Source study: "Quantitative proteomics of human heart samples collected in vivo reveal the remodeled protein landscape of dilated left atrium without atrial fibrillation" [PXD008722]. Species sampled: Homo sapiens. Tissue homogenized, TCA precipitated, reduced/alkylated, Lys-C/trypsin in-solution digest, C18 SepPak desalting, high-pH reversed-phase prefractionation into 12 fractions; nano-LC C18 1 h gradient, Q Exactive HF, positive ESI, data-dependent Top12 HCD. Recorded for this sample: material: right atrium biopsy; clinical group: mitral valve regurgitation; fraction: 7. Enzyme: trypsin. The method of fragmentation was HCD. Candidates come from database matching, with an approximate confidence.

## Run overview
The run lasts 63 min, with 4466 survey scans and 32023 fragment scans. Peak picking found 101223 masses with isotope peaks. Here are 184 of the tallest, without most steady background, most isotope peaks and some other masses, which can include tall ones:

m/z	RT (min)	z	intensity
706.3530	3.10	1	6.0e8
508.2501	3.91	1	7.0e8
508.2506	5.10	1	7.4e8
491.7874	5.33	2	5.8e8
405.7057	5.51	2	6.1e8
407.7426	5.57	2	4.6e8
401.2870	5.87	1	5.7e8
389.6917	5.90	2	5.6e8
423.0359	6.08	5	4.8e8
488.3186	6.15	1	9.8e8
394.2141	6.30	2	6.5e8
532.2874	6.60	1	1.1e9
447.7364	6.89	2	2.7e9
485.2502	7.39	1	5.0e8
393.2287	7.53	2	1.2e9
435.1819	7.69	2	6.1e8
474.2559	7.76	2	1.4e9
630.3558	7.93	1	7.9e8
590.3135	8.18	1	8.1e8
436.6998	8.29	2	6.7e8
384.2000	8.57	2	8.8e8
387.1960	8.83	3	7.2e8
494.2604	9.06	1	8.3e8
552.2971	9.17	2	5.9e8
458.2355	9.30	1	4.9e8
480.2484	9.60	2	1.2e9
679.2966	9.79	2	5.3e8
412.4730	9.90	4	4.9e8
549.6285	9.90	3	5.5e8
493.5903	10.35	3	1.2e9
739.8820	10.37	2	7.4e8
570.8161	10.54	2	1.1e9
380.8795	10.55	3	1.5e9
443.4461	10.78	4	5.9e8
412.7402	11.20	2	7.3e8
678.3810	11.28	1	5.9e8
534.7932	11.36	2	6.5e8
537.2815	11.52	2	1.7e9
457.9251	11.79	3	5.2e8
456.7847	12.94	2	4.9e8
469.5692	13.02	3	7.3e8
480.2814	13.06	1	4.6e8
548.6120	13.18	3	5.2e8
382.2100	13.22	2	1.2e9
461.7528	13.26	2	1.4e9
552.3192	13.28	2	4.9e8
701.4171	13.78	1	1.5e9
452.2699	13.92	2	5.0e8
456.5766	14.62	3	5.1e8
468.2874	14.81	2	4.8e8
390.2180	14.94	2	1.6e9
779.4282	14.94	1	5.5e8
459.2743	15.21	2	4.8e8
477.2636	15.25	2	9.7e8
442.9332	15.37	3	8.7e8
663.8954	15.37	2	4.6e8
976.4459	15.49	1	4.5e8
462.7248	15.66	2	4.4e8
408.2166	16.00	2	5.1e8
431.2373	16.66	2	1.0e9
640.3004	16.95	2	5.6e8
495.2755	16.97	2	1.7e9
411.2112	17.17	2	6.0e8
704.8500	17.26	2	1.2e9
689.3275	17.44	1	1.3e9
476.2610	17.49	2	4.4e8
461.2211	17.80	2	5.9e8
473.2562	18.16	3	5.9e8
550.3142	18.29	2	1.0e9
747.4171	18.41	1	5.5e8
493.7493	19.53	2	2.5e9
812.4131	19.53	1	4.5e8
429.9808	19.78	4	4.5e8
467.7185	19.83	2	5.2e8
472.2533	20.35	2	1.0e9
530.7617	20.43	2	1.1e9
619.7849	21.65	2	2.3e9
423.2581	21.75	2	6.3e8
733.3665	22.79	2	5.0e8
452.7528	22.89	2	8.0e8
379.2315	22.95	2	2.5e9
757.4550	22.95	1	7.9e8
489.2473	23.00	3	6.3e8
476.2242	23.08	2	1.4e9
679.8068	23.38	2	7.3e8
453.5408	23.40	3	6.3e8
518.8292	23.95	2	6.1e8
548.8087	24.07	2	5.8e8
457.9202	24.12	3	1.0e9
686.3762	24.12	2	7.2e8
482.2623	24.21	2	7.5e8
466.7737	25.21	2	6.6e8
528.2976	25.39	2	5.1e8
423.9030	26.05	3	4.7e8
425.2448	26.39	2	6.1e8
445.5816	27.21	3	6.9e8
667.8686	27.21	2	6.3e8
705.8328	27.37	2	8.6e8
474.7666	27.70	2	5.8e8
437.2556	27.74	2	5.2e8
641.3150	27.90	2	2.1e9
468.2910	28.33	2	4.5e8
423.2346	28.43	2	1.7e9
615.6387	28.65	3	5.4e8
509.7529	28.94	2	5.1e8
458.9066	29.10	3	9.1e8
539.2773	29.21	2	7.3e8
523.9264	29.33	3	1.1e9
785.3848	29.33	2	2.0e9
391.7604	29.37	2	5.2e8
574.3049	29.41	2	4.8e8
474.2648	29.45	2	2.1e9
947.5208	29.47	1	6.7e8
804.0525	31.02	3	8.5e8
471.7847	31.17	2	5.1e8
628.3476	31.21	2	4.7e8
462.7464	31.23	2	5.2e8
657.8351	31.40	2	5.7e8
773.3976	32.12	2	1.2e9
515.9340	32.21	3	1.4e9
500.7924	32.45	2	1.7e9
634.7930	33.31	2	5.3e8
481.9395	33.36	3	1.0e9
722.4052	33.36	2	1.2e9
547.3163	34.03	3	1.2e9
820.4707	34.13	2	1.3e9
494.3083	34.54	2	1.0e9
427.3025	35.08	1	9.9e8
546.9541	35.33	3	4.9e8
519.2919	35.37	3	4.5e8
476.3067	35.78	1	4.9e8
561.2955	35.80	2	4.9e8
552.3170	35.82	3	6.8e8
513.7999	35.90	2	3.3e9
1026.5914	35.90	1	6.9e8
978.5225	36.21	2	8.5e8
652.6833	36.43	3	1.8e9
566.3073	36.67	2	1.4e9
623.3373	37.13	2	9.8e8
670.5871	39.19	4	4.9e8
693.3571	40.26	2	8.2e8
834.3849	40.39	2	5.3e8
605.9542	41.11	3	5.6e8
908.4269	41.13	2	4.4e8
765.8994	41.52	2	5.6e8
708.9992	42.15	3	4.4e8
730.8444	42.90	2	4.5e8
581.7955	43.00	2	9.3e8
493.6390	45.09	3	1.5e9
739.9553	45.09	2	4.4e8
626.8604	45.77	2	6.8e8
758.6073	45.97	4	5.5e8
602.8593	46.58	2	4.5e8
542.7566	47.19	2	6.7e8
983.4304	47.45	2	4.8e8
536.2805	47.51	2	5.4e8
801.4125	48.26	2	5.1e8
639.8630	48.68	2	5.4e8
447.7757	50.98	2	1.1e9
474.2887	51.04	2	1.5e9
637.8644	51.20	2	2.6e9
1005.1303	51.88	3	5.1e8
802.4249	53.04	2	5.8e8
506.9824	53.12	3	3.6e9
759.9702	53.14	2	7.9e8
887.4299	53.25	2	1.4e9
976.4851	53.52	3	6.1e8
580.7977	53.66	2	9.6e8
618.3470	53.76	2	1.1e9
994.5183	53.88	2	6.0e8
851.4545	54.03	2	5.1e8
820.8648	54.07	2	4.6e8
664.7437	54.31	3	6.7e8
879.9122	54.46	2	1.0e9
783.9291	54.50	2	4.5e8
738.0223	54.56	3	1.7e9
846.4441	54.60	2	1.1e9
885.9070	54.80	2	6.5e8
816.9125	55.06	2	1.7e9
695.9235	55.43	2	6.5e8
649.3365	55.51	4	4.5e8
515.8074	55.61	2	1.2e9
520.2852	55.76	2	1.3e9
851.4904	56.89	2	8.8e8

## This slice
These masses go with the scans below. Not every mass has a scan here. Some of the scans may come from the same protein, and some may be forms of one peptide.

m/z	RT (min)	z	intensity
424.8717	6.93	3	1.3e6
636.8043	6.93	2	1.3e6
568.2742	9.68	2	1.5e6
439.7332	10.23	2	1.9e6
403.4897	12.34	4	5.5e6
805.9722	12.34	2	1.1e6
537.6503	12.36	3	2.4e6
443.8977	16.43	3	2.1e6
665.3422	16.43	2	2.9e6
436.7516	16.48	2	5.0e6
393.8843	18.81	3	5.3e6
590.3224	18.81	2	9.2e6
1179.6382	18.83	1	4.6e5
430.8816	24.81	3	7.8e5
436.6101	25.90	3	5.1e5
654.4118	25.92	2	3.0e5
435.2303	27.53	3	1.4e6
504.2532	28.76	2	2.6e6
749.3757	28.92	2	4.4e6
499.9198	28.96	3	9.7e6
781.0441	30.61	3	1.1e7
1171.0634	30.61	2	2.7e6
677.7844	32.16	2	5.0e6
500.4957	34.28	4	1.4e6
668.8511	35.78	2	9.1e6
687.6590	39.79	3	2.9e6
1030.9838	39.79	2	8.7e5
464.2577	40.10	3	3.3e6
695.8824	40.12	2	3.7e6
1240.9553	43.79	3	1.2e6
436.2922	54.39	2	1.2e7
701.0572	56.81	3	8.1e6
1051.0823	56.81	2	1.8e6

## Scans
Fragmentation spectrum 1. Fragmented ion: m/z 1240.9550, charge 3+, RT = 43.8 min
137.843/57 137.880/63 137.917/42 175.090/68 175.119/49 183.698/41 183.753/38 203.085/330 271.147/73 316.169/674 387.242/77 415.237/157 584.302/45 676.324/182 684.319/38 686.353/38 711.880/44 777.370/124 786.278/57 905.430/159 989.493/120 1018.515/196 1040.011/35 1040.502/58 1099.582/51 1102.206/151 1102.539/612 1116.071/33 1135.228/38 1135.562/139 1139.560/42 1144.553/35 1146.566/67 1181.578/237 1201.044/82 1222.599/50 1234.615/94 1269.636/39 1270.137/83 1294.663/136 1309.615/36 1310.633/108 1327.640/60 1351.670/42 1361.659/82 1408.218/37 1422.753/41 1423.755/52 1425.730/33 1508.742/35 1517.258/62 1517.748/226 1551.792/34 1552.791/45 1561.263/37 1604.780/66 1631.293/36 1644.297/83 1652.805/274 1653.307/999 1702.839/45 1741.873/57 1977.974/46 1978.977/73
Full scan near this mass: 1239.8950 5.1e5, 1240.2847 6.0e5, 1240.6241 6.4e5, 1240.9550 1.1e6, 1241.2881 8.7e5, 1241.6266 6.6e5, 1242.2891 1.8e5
Labelled peaks:
y1	175.119
y6	676.324
y7	777.370
y8	905.430
y9	1018.515
y10	1181.578
y11	1294.663
y12	1422.753
y12^2	711.880
y13	1551.792
y17	1977.974
y17^2	989.493
y18^2	1040.011
y23^2	1310.633
y27^2	1517.258
y30^2	1652.805
y31^3	1135.228
b2	203.085
b3	316.169
b4	415.237
b7	686.353
b11	1099.582
b17	1741.873
b24^2	1269.636
y27-17^2	1508.742
y30-17^2	1644.297
a2	175.090
a4	387.242
parent-17^3	1234.615
internal PSSPSK	584.302
internal PAEEEK	684.319
y31^3 isotope	1135.562
b24^2 isotope	1270.137
y12 isotope	1423.755
y27^2 isotope	1517.748
y13 isotope	1552.791
y30^2 isotope	1653.307
y17 isotope	1978.977
Putative peptide: AMIVPSSPSKTPEEVSTPAEEEKLYLQTPTSSER via the M+2 peak 90%
Protein: Ankyrin-2 (ANK2, Q01484)

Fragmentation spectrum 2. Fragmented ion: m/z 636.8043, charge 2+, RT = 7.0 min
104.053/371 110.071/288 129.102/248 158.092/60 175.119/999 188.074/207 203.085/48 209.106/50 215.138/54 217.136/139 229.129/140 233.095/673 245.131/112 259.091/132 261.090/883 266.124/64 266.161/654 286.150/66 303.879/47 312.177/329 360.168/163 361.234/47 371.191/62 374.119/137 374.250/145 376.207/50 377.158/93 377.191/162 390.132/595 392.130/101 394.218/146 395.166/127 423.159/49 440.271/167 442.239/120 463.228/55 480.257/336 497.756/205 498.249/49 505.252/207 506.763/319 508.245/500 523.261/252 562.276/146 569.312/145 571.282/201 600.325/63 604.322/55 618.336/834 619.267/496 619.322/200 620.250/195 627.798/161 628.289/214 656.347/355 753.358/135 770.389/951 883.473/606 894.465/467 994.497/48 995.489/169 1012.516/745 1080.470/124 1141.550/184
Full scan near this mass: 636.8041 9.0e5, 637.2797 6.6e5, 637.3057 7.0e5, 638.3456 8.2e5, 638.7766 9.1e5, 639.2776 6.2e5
Labelled peaks:
y1	175.119
y2	312.177
y3	440.271
y4	569.312
y5	656.347
y6	770.389
y7	883.473
y7^2	442.239
y8	1012.516
y8^2	506.763
y9	1141.550
y9^2	571.282
b2	261.090
b3	390.132
y1-17	158.092
y6-17	753.358
y8-18	994.497
y8-17	995.489
y8-18^2	497.756
y8-17^2	498.249
y9-18^2	562.276
b9-18	1080.470
a2	233.095
parent-18^2	627.798
parent-17^2	628.289
internal EE	259.091
internal KH	266.161
imm. M	104.053
imm. H	110.071
Putative peptide: MEELNSEKHR 99%
Protein: Glycogen debranching enzyme (AGL, P35573)

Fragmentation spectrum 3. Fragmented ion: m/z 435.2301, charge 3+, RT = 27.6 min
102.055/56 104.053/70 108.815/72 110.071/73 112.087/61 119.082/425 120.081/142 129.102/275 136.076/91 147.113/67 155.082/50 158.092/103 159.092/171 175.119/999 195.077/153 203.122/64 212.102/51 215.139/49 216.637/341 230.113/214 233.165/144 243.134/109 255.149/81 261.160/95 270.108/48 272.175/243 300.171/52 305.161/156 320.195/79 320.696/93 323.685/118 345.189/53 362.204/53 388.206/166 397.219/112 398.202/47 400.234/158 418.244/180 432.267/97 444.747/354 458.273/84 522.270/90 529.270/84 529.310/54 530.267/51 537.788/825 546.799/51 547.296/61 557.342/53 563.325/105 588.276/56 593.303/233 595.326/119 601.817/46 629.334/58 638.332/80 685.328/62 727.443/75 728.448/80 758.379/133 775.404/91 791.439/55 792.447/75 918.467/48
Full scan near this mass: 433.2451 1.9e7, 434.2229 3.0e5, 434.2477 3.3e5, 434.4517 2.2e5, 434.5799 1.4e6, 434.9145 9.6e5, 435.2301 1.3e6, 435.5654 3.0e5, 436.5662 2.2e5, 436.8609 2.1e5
Labelled peaks:
y1	175.119
y3	432.267
y3^2	216.637
y4	547.296
y5^2	323.685
y6	775.404
y6^2	388.206
y7^2	444.747
y8^2	537.788
y9^2	601.817
b2	230.113
y1-17	158.092
y4-17	530.267
y5-17	629.334
y6-17	758.379
y9-17^2	593.303
b2-18	212.102
internal IE-28	215.139
internal IE	243.134
internal WI-28	272.175
internal WI	300.171
imm. E	102.055
imm. R-17	112.087
imm. W	159.092
Putative peptide: TQWIEVDTRR 99%
Protein: Adipocyte enhancer-binding protein 1 (AEBP1, Q8IUX7)

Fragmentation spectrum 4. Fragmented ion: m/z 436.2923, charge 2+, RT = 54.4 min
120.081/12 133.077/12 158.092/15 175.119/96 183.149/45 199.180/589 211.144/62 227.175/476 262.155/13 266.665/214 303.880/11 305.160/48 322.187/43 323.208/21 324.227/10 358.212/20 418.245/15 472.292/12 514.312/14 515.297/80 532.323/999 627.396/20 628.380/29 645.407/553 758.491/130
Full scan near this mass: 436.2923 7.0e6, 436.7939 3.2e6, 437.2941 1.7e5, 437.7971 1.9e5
Labelled peaks:
y1	175.119
y2	322.187
y4	532.323
y4^2	266.665
y5	645.407
y5^2	323.208
y6	758.491
b2	227.175
y1-17	158.092
y2-17	305.160
y3-17	418.245
y4-18	514.312
y4-17	515.297
y5-17	628.380
a2	199.180
internal LP-28	183.149
internal LP	211.144
internal LLP	324.227
internal PLF	358.212
imm. F	120.081
Putative peptide: LLLPLFR 95%
Protein: N-terminal Xaa-Pro-Lys N-methyltransferase 1 (NTMT1, Q9BV86) (or a close relative)

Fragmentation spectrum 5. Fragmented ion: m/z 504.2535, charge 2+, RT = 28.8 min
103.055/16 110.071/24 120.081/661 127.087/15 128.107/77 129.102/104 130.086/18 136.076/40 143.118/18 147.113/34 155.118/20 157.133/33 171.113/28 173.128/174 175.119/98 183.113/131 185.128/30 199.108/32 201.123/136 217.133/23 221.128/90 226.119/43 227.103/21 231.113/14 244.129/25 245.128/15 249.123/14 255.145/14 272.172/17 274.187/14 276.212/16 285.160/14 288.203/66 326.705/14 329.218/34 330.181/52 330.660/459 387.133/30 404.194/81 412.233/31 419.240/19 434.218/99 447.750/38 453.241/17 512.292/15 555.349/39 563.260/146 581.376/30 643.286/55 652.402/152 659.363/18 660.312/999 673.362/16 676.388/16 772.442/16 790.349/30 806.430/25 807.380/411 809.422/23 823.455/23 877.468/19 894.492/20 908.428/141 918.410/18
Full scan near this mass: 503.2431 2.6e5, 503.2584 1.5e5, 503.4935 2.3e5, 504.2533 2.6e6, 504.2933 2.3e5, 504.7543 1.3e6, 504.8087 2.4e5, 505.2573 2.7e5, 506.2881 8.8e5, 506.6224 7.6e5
Labelled peaks:
y1	175.119
y2	274.187
y3	434.218
y4	563.260
y5	660.312
y5^2	330.660
y6	807.380
y6^2	404.194
y7	908.428
b2	201.123
y5-17	643.286
y6-17	790.349
b2-18	183.113
b3-18	330.181
a2	173.128
internal PE-28	199.108
internal FP-28	217.133
internal TF-28	221.128
internal PE	227.103
internal TF-18	231.113
internal FP	245.128
internal TF	249.123
internal PEC(+57.02)	387.133
imm. F	120.081
Putative peptide: VTFPEC(+57.02)VR 99%
Protein: E3 ubiquitin-protein ligase MYCBP2 (MYCBP2, O75592)

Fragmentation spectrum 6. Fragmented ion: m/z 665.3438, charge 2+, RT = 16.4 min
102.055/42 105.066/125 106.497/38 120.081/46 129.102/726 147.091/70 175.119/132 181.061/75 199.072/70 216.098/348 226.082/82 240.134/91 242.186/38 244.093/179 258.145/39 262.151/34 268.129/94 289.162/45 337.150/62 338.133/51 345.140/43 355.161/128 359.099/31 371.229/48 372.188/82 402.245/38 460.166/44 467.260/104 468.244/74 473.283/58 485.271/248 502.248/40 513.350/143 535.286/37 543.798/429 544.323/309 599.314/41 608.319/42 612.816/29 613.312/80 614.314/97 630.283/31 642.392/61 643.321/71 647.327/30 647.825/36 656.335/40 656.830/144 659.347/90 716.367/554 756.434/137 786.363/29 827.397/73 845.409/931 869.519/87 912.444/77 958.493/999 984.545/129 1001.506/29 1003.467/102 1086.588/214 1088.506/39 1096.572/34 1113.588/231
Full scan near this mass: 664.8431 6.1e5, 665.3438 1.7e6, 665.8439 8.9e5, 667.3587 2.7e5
Labelled peaks:
y1	175.119
y2	289.162
y3	402.245
y4	473.283
y5	544.323
y6	659.347
y7	716.367
y8	845.409
y9	958.493
y10	1086.588
y10^2	543.798
y11^2	608.319
b2	244.093
b3	372.188
b4	485.271
b5	614.314
b7	786.363
y8-18	827.397
y10-17^2	535.286
y11-18^2	599.314
b2-18	226.082
b3-17	355.161
b4-18	467.260
b4-17	468.244
a2	216.098
parent-18^2	656.335
parent-17^2	656.830
internal EK-18	240.134
internal KL	242.186
internal EK	258.145
internal EKL	371.229
imm. E	102.055
Putative peptide: NEKLEGDAALNR 99%
Protein: Protein SGT1 homolog (SUGT1, Q9Y2Z0)

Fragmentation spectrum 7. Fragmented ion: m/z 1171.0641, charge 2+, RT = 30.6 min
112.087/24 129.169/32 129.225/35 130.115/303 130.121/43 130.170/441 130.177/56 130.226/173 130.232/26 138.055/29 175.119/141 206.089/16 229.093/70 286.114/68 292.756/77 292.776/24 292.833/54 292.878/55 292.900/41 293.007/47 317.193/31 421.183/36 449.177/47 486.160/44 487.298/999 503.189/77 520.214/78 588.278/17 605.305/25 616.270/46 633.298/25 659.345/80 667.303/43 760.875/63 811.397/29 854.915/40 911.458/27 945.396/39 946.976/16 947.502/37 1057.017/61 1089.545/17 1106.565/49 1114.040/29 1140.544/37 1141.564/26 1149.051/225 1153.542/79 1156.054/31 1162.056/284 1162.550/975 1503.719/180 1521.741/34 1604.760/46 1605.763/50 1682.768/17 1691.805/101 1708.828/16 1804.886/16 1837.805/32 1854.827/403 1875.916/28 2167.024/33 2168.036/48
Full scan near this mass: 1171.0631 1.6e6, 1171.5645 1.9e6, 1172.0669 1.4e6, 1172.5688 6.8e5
Labelled peaks:
y1	175.119
y3	317.193
y5	487.298
y7	659.345
y10	1106.565
y14^2	760.875
y15^2	811.397
y16	1708.828
y16^2	854.915
y17^2	911.458
y18^2	946.976
y20^2	1057.017
y21^2	1114.040
b2	229.093
b3	286.114
b4	449.177
b5	520.214
b6	633.298
b15	1682.768
b17	1854.827
y10-17	1089.545
y14-17	1503.719
y15-17	1604.760
y16-17	1691.805
y17-17	1804.886
y18-17	1875.916
b5-17	503.189
b6-17	616.270
b17-17	1837.805
a4	421.183
a6	605.305
parent-18^2	1162.056
parent-17^2	1162.550
imm. R-17	112.087
y15-17 isotope	1605.763
Putative peptide: NNGYAISTPTSEQYRGDGIAAR 99%
Protein: 2-oxoisovalerate dehydrogenase subunit alpha, mitochondrial (BCKDHA, P12694)

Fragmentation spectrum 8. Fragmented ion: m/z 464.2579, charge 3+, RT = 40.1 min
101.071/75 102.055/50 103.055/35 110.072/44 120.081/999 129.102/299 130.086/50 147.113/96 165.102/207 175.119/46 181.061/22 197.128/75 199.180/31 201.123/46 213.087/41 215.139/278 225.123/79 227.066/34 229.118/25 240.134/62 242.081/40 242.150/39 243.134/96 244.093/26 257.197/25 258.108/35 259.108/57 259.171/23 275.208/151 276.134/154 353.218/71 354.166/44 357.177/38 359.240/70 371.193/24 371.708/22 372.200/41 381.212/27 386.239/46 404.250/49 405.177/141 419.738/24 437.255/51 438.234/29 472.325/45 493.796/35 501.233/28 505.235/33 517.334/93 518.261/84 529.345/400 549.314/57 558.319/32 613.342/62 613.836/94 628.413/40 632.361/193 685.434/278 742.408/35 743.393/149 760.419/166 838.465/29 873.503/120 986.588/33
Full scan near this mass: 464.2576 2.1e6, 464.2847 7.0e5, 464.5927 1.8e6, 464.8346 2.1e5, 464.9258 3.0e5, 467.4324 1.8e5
Labelled peaks:
y1	147.113
y2	275.208
y3	404.250
y4	517.334
y4^2	259.171
y5	632.361
y6	760.419
y7	873.503
y7^2	437.255
y8	986.588
y8^2	493.796
y9^2	558.319
b2	276.134
b3	405.177
b4	518.261
y1-18	129.102
y1-17	130.086
y2-18	257.197
y3-18	386.239
y6-18	742.408
y6-17	743.393
y6-18^2	371.708
y6-17^2	372.200
y9-18^2	549.314
b2-17	259.108
b4-17	501.233
internal DL-28	201.123
internal EL-28	215.139
internal EL-18	225.123
internal DL	229.118
internal LQ	242.150
internal EL	243.134
internal QD	244.093
internal QE	258.108
internal LQD	357.177
internal QEL	371.193
imm. Q	101.071
imm. E	102.055
imm. F	120.081
Putative peptide: FQELLQDLEKK 99%
Protein: Large ribosomal subunit protein mL64 (GADD45GIP1, Q8TAE8)

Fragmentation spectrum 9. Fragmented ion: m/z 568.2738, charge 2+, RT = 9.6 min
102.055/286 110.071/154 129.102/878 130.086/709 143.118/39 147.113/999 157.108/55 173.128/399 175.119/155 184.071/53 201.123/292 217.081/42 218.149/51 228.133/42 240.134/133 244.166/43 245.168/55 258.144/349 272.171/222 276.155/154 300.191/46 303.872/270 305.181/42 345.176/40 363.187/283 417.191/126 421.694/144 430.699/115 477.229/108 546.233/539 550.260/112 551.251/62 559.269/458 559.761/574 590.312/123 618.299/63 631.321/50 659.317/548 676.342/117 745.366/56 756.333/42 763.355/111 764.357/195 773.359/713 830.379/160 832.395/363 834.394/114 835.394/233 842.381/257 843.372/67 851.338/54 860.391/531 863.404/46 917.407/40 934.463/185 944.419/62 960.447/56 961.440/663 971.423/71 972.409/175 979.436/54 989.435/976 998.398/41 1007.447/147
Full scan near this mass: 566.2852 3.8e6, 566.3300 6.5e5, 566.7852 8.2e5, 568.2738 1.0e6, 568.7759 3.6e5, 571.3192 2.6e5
Labelled peaks:
y1	147.113
y2	276.155
y3	363.187
y4	477.229
y5	590.312
y8	979.436
b3	417.191
b4	546.233
b5	659.317
b6	773.359
b7	860.391
b7^2	430.699
b8	989.435
y1-18	129.102
y1-17	130.086
y2-18	258.144
y3-18	345.176
b6-17	756.333
b7-18	842.381
b7-17	843.372
b7-18^2	421.694
b8-18	971.423
b8-17	972.409
a5	631.321
a6	745.366
a7	832.395
a8	961.440
parent-18^2	559.269
parent-17^2	559.761
internal SE	217.081
internal LN	228.133
imm. E	102.055
Putative peptide: RMEELNSEK 99%
Protein: Glycogen debranching enzyme (AGL, P35573)

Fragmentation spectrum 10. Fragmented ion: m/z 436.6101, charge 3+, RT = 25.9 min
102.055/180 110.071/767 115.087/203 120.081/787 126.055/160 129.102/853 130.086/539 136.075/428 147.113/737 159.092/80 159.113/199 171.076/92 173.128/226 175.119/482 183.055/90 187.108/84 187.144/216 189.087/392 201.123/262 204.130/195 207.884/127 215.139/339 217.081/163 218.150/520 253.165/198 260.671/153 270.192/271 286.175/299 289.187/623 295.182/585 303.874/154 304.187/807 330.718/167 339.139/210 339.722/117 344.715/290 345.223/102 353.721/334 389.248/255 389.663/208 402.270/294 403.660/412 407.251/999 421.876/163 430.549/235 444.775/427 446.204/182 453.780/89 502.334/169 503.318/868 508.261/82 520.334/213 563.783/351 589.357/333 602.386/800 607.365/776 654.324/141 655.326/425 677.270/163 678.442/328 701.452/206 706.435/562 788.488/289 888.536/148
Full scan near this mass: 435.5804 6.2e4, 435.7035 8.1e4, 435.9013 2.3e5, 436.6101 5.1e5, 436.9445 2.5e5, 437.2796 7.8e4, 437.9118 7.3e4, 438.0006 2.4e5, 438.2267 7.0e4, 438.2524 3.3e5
Labelled peaks:
y1	147.113
y2	218.150
y3	289.187
y4	402.270
y5	503.318
y6	602.386
y7	701.452
y8	788.488
b2	270.192
b3	407.251
b3^2	204.130
b4	520.334
b4^2	260.671
b5	607.365
b5^2	304.187
b6	706.435
b6^2	353.721
b8^2	453.780
y1-18	129.102
y1-17	130.086
y2-17	201.123
b2-17	253.165
b5-18	589.357
b5-18^2	295.182
b6-18^2	344.715
b8-18	888.536
b8-18^2	444.775
a6	678.442
internal SV-28	159.113
internal SV	187.108
internal TL-28	187.144
internal TL	215.139
internal SVV	286.175
imm. H	110.071
Putative peptide: LRHLSVVTLAAK 99%
Protein: COP9 signalosome complex subunit 7a (COPS7A, Q9UBW8)

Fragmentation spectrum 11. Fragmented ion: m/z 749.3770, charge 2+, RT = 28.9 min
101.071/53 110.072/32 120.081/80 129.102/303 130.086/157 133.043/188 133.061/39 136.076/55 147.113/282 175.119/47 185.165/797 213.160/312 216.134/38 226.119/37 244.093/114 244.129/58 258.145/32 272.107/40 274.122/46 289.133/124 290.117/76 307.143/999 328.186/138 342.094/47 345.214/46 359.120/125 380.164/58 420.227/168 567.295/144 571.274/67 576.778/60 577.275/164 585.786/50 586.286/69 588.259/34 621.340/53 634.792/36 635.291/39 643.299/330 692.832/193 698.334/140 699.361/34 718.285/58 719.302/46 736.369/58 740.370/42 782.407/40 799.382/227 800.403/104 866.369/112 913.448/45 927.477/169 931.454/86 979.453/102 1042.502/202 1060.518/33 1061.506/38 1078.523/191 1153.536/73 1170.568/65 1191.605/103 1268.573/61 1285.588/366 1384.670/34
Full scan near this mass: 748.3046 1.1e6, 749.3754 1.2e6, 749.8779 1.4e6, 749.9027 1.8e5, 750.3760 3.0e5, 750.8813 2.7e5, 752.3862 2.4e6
Labelled peaks:
y1	147.113
y2	307.143
y3	420.227
y4	567.295
y5	698.334
y6	799.382
y7	927.477
y8	1042.502
y9	1170.568
y9^2	585.786
y10	1285.588
y10^2	643.299
y11	1384.670
y11^2	692.832
b2	213.160
b3	328.186
b5	571.274
b6	699.361
b8	931.454
b9	1078.523
b10	1191.605
y1-18	129.102
y1-17	130.086
y2-18	289.133
y2-17	290.117
y9-17	1153.536
y9-18^2	576.778
y9-17^2	577.275
y10-17	1268.573
y10-17^2	634.792
b7-18	782.407
b8-18	913.448
b9-18	1060.518
a2	185.165
parent-18^2	740.370
internal DK-28	216.134
internal DQ	244.093
internal DK	244.129
internal IC(+57.02)	274.122
internal DQD	359.120
internal TMF	380.164
imm. Q	101.071
imm. F	120.081
imm. C(cam)	133.043
y9^2 isotope	586.286
y10-17^2 isotope	635.291
Putative peptide: LVDQDKTMFIC(+57.02)K 99%
Protein: Complement factor I (CFI, P05156)

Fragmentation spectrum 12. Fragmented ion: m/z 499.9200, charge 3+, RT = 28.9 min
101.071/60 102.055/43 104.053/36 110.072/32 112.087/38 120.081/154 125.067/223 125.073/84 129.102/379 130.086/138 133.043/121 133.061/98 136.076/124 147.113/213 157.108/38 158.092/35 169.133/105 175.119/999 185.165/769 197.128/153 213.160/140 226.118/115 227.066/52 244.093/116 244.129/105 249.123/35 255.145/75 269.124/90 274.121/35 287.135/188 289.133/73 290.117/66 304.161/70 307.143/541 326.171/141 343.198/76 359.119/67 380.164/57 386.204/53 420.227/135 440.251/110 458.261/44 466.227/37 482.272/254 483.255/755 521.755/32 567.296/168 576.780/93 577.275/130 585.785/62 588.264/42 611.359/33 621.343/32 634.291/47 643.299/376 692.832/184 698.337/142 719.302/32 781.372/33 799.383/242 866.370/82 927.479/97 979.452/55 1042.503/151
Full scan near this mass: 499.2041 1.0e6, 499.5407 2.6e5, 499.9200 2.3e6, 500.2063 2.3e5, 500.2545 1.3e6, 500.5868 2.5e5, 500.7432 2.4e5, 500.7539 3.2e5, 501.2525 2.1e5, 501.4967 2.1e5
Same neutral mass as scan 11, at another charge and at about the same time. The peaks in common include that scan's y4, y5, y6, y7, y8, y9^2, y10^2 and y11^2.
Labelled peaks:
y1	147.113
y2	307.143
y3	420.227
y4	567.296
y5	698.337
y6	799.383
y7	927.479
y8	1042.503
y8^2	521.755
y9^2	585.785
y10^2	643.299
y11^2	692.832
b2	213.160
b8^2	466.227
y1-18	129.102
y1-17	130.086
y2-18	289.133
y2-17	290.117
y6-18	781.372
y9-18^2	576.780
y9-17^2	577.275
y10-18^2	634.291
a2	185.165
internal DQ	244.093
internal DK	244.129
internal IC(+57.02)	274.121
internal DQD	359.119
internal TMF	380.164
imm. Q	101.071
imm. M	104.053
imm. F	120.081
imm. C(cam)	133.043
Putative peptide: LVDQDKTMFIC(+57.02)K 99%
Protein: Complement factor I (CFI, P05156)

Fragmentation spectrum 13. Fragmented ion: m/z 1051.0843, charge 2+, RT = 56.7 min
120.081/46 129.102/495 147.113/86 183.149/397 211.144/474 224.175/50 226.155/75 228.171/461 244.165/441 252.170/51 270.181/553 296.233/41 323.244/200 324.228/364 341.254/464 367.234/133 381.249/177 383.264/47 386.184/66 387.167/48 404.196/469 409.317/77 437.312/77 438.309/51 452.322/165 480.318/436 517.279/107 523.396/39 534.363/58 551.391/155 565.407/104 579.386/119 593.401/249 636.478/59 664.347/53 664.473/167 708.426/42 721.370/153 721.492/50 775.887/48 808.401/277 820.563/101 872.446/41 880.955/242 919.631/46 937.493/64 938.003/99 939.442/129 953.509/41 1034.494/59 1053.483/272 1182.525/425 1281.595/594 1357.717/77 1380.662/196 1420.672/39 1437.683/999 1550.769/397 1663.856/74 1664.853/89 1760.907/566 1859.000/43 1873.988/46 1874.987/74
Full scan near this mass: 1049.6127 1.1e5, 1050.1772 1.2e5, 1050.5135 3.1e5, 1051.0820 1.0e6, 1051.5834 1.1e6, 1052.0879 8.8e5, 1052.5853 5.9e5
Labelled peaks:
y1	147.113
y2	244.165
y3	404.196
y4	517.279
y5	664.347
y6	721.370
y7	808.401
y8	939.442
y9	1053.483
y10	1182.525
y11	1281.595
y12	1380.662
y13	1437.683
y14	1550.769
y14^2	775.887
y15	1663.856
y16	1760.907
y16^2	880.955
y17	1873.988
y17^2	937.493
b2	228.171
b3	341.254
b4	438.309
b5	551.391
b6	664.473
b7	721.492
b8	820.563
b9	919.631
y1-18	129.102
y2-18	226.155
y3-18	386.184
y3-17	387.167
y16-17^2	872.446
b2-17	211.144
b3-18	323.244
b3-17	324.228
b5-17	534.363
a5	523.396
a6	636.478
internal IGV	270.181
internal PIIG	381.249
internal IIGV	383.264
internal LPII	437.312
internal KLPI	452.322
internal PIIGV	480.318
internal PIIGVV	579.386
imm. F	120.081
y17^2 isotope	938.003
y15 isotope	1664.853
y17 isotope	1874.987
Putative peptide: VKLPIIGVVENMSGFIC(+57.02)PK 99%
Protein: Cytosolic Fe-S cluster assembly factor NUBP1 (NUBP1, P53384)

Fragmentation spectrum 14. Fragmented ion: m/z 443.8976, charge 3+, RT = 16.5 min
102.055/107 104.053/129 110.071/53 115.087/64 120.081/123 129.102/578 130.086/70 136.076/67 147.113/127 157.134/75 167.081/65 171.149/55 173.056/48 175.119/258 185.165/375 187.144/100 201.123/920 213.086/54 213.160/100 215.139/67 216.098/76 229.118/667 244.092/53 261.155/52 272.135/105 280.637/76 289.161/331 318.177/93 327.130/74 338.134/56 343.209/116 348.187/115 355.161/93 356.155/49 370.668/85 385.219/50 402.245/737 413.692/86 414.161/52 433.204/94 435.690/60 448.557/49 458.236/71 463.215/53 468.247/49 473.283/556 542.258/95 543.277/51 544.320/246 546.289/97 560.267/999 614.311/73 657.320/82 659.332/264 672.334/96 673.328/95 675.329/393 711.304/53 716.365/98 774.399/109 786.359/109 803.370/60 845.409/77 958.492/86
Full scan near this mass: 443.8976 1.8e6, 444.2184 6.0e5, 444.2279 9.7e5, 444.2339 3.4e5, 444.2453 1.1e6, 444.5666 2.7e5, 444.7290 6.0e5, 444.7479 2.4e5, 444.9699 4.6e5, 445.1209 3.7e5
The same neutral mass as scan 6, at another charge and at about the same time. Recurring here: that scan's y1, y2, y3, y4, y5, y7, y8 and y9.
Labelled peaks:
y1	175.119
y2	289.161
y3	402.245
y4	473.283
y5	544.320
y7	716.365
y8	845.409
y9	958.492
b2	244.092
b5	614.311
b7	786.359
y2-17	272.135
y3-17	385.219
b3-17	355.161
b4-17	468.247
a2	216.098
imm. E	102.055
Putative peptide: NEKLEGDAALNR 99%
Protein: Protein SGT1 homolog (SUGT1, Q9Y2Z0)
Probable co-eluting peptide: LVEIDNGK, 2+, precursor 444.25. Ions: y1 147.113, b2 213.160, y3 318.177, y4 433.204, y5 546.289, y6 675.329, y7 774.399

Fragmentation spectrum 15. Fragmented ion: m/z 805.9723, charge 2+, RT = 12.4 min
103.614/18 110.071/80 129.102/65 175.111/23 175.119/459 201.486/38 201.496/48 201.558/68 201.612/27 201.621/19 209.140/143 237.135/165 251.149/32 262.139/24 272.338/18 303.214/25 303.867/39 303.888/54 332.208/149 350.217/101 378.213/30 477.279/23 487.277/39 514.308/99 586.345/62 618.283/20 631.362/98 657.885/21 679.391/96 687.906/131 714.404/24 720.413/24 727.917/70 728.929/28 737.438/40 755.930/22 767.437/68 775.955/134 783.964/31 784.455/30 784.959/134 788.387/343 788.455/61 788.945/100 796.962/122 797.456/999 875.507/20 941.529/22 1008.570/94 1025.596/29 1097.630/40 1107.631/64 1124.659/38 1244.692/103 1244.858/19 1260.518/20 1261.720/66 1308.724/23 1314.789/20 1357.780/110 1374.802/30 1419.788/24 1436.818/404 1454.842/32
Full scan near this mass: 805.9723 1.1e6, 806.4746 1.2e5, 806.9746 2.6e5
Labelled peaks:
y1	175.119
y2	303.214
y4	514.308
y6	784.455
y8	1025.596
y9	1124.659
y10	1261.720
y10^2	631.362
y11	1374.802
y11^2	687.906
y12^2	737.438
b2	237.135
b3	350.217
b4	487.277
b5	586.345
b6	714.404
b8	941.529
b9	1097.630
b11	1308.724
b12	1436.818
y8-17	1008.570
y9-17	1107.631
y10-17	1244.692
y11-17	1357.780
y11-17^2	679.391
y12-17^2	728.929
b3-18	332.208
b12-17	1419.788
a2	209.140
parent-18^2	796.962
parent-17^2	797.456
internal LH	251.149
imm. H	110.071
Putative peptide: HVLHVQLNRPNKR 99%
Protein: Delta(3,5)-Delta(2,4)-dienoyl-CoA isomerase, mitochondrial (ECH1, Q13011)

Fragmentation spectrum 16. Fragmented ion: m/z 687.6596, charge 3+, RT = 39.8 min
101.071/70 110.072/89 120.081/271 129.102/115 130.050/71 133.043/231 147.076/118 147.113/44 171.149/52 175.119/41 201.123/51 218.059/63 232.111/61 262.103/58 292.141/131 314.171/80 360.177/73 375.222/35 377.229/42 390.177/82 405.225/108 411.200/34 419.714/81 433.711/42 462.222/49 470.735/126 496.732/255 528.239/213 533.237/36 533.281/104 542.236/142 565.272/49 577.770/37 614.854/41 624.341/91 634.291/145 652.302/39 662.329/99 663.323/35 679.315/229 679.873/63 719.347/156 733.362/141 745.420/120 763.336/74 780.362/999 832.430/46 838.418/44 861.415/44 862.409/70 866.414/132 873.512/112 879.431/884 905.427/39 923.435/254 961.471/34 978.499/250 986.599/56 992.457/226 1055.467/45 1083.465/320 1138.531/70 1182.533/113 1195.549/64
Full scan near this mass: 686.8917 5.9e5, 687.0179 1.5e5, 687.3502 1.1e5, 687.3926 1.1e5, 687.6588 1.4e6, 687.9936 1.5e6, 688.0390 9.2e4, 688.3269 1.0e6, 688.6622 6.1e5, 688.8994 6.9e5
Labelled peaks:
y1	147.076
y2	262.103
y4	565.272
y5	679.315
y6	780.362
y7	879.431
y8	978.499
y9	1138.531
y10	1195.549
b3	292.141
b4	405.225
b5	533.281
b6	662.329
b7	719.347
b7^2	360.177
b8	866.414
b8^2	433.711
b9	923.435
b9^2	462.222
b10	1083.465
b10^2	542.236
b11	1182.533
y1-17	130.050
y6-17	763.336
y7-18	861.415
y7-17	862.409
y8-17	961.471
b9-18	905.427
b10-18^2	533.237
a4	377.229
a8	838.418
a10	1055.467
internal VT	201.123
internal GC(+57.02)	218.059
imm. Q	101.071
imm. H	110.072
imm. F	120.081
imm. C(cam)	133.043
Putative peptide: PGHLQEGFGC(+57.02)VVTNRFDQ 99%
Protein: SERPINE1 mRNA-binding protein 1 (SERBP1, Q8NC51)

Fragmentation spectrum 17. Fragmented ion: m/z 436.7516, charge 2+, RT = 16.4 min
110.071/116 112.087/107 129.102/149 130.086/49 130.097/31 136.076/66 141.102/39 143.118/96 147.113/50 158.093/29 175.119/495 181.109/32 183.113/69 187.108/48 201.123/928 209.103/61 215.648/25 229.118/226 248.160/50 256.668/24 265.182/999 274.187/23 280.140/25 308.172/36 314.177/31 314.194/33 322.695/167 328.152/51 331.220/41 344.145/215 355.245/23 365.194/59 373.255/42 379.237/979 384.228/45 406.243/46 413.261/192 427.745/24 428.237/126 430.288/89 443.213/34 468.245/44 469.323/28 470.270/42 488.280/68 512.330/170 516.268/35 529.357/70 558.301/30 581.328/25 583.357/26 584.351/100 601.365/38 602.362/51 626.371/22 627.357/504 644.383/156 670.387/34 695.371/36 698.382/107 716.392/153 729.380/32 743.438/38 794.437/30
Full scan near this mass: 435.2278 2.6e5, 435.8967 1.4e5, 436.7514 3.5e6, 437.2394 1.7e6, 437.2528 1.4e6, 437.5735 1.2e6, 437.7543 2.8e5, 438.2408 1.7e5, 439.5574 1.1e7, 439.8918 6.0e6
Labelled peaks:
y1	175.119
y2	331.220
y3	430.288
y4	529.357
y4^2	265.182
y5	644.383
y5^2	322.695
y6^2	379.237
b2	229.118
b3	344.145
b4	443.213
b6	698.382
y1-17	158.093
y2-17	314.194
y3-17	413.261
y4-17	512.330
y4-17^2	256.668
y5-18	626.371
y5-17	627.357
a2	201.123
a6	670.387
parent-18^2	427.745
parent-17^2	428.237
internal VVR	355.245
internal DVVR	470.270
imm. R-17	112.087
Putative peptide: DLDVVRR 99%
Protein: N-terminal Xaa-Pro-Lys N-methyltransferase 1 (NTMT1, Q9BV86) (or a close relative)
Probable co-eluting peptide: AVHAHVNLGYTK, 3+, precursor 437.24. Ions: y1 147.113, y2 248.160, b3 308.172, y4 468.245, b5 516.268, y5 581.328, y6 695.371, b7 729.380, y7 794.437

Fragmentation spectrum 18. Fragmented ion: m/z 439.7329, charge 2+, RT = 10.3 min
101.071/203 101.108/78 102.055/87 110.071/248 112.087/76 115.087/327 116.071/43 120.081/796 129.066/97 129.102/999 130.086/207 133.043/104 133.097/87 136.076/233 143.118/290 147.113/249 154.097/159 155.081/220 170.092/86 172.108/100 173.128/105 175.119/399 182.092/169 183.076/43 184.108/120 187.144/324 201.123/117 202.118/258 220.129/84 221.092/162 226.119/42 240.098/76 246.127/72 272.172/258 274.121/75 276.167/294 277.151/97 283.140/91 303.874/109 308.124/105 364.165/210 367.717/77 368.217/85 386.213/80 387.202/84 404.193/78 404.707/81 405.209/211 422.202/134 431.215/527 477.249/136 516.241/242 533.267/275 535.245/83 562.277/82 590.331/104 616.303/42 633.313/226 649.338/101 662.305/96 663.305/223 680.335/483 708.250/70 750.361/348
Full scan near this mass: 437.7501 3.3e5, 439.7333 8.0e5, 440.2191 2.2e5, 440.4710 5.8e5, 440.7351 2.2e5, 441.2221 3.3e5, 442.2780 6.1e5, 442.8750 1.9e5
Labelled peaks:
y1	147.113
y3	364.165
y4	477.249
y5	590.331
y6	750.361
y1-18	129.102
y1-17	130.086
a1	101.108
parent-17^2	431.215
imm. C(cam)	133.043
Putative peptide: KC(+57.02)ILC(+57.02)GK 90%; alternatively KC(+57.02)IIC(+57.02)GK 10%
Mass alone cannot separate the I and L versions.
Protein: Small ribosomal subunit protein bS18m (MRPS18C, Q9Y3D5) (or a close relative)

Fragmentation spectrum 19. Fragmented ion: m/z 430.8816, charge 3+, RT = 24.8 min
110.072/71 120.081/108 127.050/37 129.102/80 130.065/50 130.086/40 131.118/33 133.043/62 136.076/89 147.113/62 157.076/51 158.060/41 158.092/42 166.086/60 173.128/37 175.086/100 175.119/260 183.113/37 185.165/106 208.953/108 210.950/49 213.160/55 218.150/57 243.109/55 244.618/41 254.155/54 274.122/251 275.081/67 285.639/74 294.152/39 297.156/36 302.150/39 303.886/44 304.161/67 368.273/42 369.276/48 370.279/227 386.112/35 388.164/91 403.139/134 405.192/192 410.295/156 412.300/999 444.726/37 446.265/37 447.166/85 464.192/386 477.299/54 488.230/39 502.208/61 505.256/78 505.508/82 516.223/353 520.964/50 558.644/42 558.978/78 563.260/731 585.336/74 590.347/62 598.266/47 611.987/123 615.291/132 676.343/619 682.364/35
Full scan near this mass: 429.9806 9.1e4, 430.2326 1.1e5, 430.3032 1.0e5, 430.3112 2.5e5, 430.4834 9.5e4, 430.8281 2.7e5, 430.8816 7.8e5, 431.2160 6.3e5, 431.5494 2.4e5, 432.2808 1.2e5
Labelled peaks:
y1	175.119
y2	304.161
y3	464.192
y4	563.260
y5	676.343
b2	274.122
b3	388.164
b4	516.223
b5	615.291
y1-17	158.092
y3-17	447.166
b5-17	598.266
a4	488.230
internal VL-28	185.165
internal VL	213.160
internal NQ	243.109
internal C(+57.02)N	275.081
internal C(+57.02)NQ	403.139
internal C(+57.02)NQV	502.208
imm. C(cam)	133.043
Putative peptide: IC(+57.02)NQVLVC(+57.02)ER 99%
Protein: Succinate--CoA ligase [ADP-forming] subunit beta, mitochondrial (SUCLA2, Q9P2R7)

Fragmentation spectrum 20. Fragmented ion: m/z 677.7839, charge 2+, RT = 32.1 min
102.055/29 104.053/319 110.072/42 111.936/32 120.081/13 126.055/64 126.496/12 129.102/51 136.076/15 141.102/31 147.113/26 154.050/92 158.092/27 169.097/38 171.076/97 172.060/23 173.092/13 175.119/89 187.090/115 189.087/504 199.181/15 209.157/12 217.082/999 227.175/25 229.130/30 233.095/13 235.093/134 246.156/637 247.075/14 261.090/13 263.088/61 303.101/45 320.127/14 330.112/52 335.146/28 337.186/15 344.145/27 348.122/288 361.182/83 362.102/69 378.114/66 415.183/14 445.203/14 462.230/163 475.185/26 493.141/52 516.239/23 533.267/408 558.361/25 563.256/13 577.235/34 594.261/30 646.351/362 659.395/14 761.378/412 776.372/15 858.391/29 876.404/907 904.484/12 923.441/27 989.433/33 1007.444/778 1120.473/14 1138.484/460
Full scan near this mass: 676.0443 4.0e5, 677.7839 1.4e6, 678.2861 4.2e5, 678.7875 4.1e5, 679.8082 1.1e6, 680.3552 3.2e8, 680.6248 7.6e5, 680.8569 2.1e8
Labelled peaks:
y1	175.119
y2	246.156
y3	361.182
y4	462.230
y5	533.267
y6	646.351
y7	761.378
y8	876.404
y9	1007.444
y10	1138.484
b2	217.082
b3	348.122
y1-17	158.092
y2-17	229.130
y4-17	445.203
y5-17	516.239
y8-18	858.391
y9-18	989.433
y10-18	1120.473
b3-18	330.112
a2	189.087
a3	320.127
internal AT	173.092
internal EM-28	233.095
internal MM-28	235.093
internal MD	247.075
internal EM	261.090
internal MM	263.088
internal DDL	344.145
internal MDD	362.102
internal MMD	378.114
internal DDLA	415.183
internal MDDL	475.185
internal MMDD	493.141
imm. E	102.055
imm. M	104.053
Putative peptide: SEMMDDLATDAR 99%
Protein: FAD-linked sulfhydryl oxidase ALR (GFER, P55789)

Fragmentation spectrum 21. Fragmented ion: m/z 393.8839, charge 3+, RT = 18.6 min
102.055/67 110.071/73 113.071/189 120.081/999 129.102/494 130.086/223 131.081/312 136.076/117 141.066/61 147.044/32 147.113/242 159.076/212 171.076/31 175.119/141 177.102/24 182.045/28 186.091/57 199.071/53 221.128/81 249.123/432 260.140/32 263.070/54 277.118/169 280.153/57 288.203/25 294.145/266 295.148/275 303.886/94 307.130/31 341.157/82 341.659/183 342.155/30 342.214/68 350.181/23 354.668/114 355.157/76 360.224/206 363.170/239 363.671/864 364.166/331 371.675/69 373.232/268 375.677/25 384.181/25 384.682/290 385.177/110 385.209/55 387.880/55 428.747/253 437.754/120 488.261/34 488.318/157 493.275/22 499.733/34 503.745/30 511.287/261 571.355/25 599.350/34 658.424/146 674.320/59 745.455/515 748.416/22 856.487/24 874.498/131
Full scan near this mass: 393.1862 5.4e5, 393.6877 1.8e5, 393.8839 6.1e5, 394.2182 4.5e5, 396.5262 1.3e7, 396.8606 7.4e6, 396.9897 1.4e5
Labelled peaks:
y1	147.113
y4	360.224
y5	488.318
y7	658.424
y8	745.455
y8^2	373.232
y9	874.498
y9^2	437.754
y10^2	511.287
b2	159.076
y1-18	129.102
y1-17	130.086
y4-18	342.214
y9-18	856.487
y9-18^2	428.747
b2-18	141.066
b7-18	674.320
a2	131.081
parent-18^3	387.880
internal TF-28	221.128
internal TF	249.123
internal FE	277.118
imm. E	102.055
imm. F	120.081
Putative peptide: GTFESGLKGGVK 99%
Protein: Succinate--CoA ligase [ADP-forming] subunit beta, mitochondrial (SUCLA2, Q9P2R7)

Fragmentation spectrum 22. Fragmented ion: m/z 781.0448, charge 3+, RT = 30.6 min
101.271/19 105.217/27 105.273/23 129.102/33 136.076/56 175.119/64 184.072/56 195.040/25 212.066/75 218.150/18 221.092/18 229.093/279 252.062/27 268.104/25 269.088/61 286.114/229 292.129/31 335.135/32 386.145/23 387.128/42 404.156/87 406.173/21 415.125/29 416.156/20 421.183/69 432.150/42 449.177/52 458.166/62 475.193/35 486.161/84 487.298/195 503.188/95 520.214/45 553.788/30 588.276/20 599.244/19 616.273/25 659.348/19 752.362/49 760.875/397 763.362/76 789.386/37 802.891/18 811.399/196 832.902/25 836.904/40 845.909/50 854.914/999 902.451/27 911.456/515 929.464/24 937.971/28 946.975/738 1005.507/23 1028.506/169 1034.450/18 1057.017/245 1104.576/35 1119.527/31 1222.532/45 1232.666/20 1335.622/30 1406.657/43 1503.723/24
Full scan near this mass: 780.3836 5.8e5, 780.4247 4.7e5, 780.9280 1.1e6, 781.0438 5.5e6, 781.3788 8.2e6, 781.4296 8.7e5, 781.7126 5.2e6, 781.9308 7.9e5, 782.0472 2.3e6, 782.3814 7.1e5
Same neutral mass as scan 7, in a different charge state and at about the same time. Shared peaks include scan 7's y5, y7, y14^2, y15^2, y16^2, y17^2, y18^2 and y20^2.
Labelled peaks:
y1	175.119
y5	487.298
y7	659.348
y10^2	553.788
y14^2	760.875
y15^2	811.399
y16^2	854.914
y17^2	911.456
y18^2	946.975
y19^2	1028.506
y20^2	1057.017
b2	229.093
b3	286.114
b4	449.177
b5	520.214
y13-17	1406.657
y14-17	1503.723
y14-17^2	752.362
y15-17^2	802.891
y16-18^2	845.909
y17-18^2	902.451
y18-18^2	937.971
b2-17	212.066
b3-18	268.104
b3-17	269.088
b4-17	432.150
b5-17	503.188
b6-17	616.273
a4	421.183
internal GY	221.092
internal QY	292.129
internal NGY	335.135
internal NGYA	406.173
imm. Y	136.076
Putative peptide: NNGYAISTPTSEQYRGDGIAAR 99%
Protein: 2-oxoisovalerate dehydrogenase subunit alpha, mitochondrial (BCKDHA, P12694)

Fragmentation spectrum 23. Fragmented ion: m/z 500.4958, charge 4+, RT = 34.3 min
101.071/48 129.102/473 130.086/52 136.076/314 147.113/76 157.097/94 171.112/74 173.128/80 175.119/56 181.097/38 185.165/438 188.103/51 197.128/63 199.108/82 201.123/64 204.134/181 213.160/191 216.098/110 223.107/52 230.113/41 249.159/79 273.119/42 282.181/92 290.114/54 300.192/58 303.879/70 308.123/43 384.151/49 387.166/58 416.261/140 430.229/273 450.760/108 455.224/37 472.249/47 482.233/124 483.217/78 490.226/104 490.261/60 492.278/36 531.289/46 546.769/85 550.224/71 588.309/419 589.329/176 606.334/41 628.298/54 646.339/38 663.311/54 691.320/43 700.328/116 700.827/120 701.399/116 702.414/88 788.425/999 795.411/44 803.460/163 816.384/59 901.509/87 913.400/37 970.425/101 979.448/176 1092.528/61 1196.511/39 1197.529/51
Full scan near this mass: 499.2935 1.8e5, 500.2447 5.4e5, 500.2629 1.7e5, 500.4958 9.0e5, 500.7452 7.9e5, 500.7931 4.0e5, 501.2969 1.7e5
Labelled peaks:
y1	147.113
y2	204.134
y4	430.229
y7	816.384
y8	979.448
y8^2	490.226
y9	1092.528
y9^2	546.769
y10^2	628.298
y12^2	700.328
b2	157.097
y1-17	130.086
y12-18^2	691.320
b6-18	482.233
b6-17	483.217
a2	129.102
internal TGA	230.113
internal NTG	273.119
internal GSY-18	290.114
internal GSY	308.123
internal YDRD	550.224
imm. Y	136.076
y12^2 isotope	700.827
Putative peptide: GVNTGAVGSYIYDRDPEGK via the M+1 peak 99%
Protein: Cysteine-rich protein 2 (CRIP2, P52943)

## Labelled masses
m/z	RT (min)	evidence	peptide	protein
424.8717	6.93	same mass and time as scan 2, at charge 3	MEELNSEKHR	AGL
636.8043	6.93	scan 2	MEELNSEKHR	AGL
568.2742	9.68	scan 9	RMEELNSEK	AGL
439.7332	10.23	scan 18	KC(+57.02)ILC(+57.02)GK	MRPS18C (or a close relative)
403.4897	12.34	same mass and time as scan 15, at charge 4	HVLHVQLNRPNKR	ECH1
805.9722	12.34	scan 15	HVLHVQLNRPNKR	ECH1
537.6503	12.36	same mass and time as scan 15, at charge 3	HVLHVQLNRPNKR	ECH1
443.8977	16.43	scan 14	NEKLEGDAALNR	SUGT1
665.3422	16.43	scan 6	NEKLEGDAALNR	SUGT1
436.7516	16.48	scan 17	DLDVVRR	NTMT1 (or a close relative)
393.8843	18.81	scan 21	GTFESGLKGGVK	SUCLA2
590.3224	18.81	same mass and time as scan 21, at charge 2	GTFESGLKGGVK	SUCLA2
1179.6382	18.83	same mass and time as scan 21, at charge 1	GTFESGLKGGVK	SUCLA2
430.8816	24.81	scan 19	IC(+57.02)NQVLVC(+57.02)ER	SUCLA2
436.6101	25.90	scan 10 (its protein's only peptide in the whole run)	LRHLSVVTLAAK	COPS7A (rests on one peptide)
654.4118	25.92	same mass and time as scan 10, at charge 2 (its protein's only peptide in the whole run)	LRHLSVVTLAAK	COPS7A (rests on one peptide)
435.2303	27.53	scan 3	TQWIEVDTRR	AEBP1
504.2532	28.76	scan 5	VTFPEC(+57.02)VR	MYCBP2
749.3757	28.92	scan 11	LVDQDKTMFIC(+57.02)K	CFI
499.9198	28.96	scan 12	LVDQDKTMFIC(+57.02)K	CFI
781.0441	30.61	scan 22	NNGYAISTPTSEQYRGDGIAAR	BCKDHA
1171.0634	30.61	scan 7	NNGYAISTPTSEQYRGDGIAAR	BCKDHA
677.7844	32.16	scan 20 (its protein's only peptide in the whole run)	SEMMDDLATDAR	GFER (rests on one peptide)
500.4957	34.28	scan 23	GVNTGAVGSYIYDRDPEGK via the M+1 peak	CRIP2
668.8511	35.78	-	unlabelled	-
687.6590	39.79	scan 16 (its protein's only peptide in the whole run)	PGHLQEGFGC(+57.02)VVTNRFDQ	SERBP1 (rests on one peptide)
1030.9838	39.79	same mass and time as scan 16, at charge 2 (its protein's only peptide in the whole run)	PGHLQEGFGC(+57.02)VVTNRFDQ	SERBP1 (rests on one peptide)
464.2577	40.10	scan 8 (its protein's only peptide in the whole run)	FQELLQDLEKK	GADD45GIP1 (rests on one peptide)
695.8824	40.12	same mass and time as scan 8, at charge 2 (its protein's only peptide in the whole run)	FQELLQDLEKK	GADD45GIP1 (rests on one peptide)
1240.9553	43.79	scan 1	AMIVPSSPSKTPEEVSTPAEEEKLYLQTPTSSER via the M+2 peak	ANK2
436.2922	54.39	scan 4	LLLPLFR	NTMT1 (or a close relative)
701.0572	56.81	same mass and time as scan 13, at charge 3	VKLPIIGVVENMSGFIC(+57.02)PK	NUBP1
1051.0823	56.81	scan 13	VKLPIIGVVENMSGFIC(+57.02)PK	NUBP1

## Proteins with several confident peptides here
- Scans 2 and 9: 2 peptides of Glycogen debranching enzyme (AGL, P35573). These scans cover residues 377-387 of its 1532 residues.
- Scans 4 and 17: 2 peptides of N-terminal Xaa-Pro-Lys N-methyltransferase 1 (NTMT1, Q9BV86). These scans cover residues 79-85 and 186-192 of its 223 residues. Each could also come from a close relative.
- Scans 19 and 21: 2 peptides of Succinate--CoA ligase [ADP-forming] subunit beta, mitochondrial (SUCLA2, Q9P2R7). These scans cover residues 109-120 and 151-160 of its 463 residues.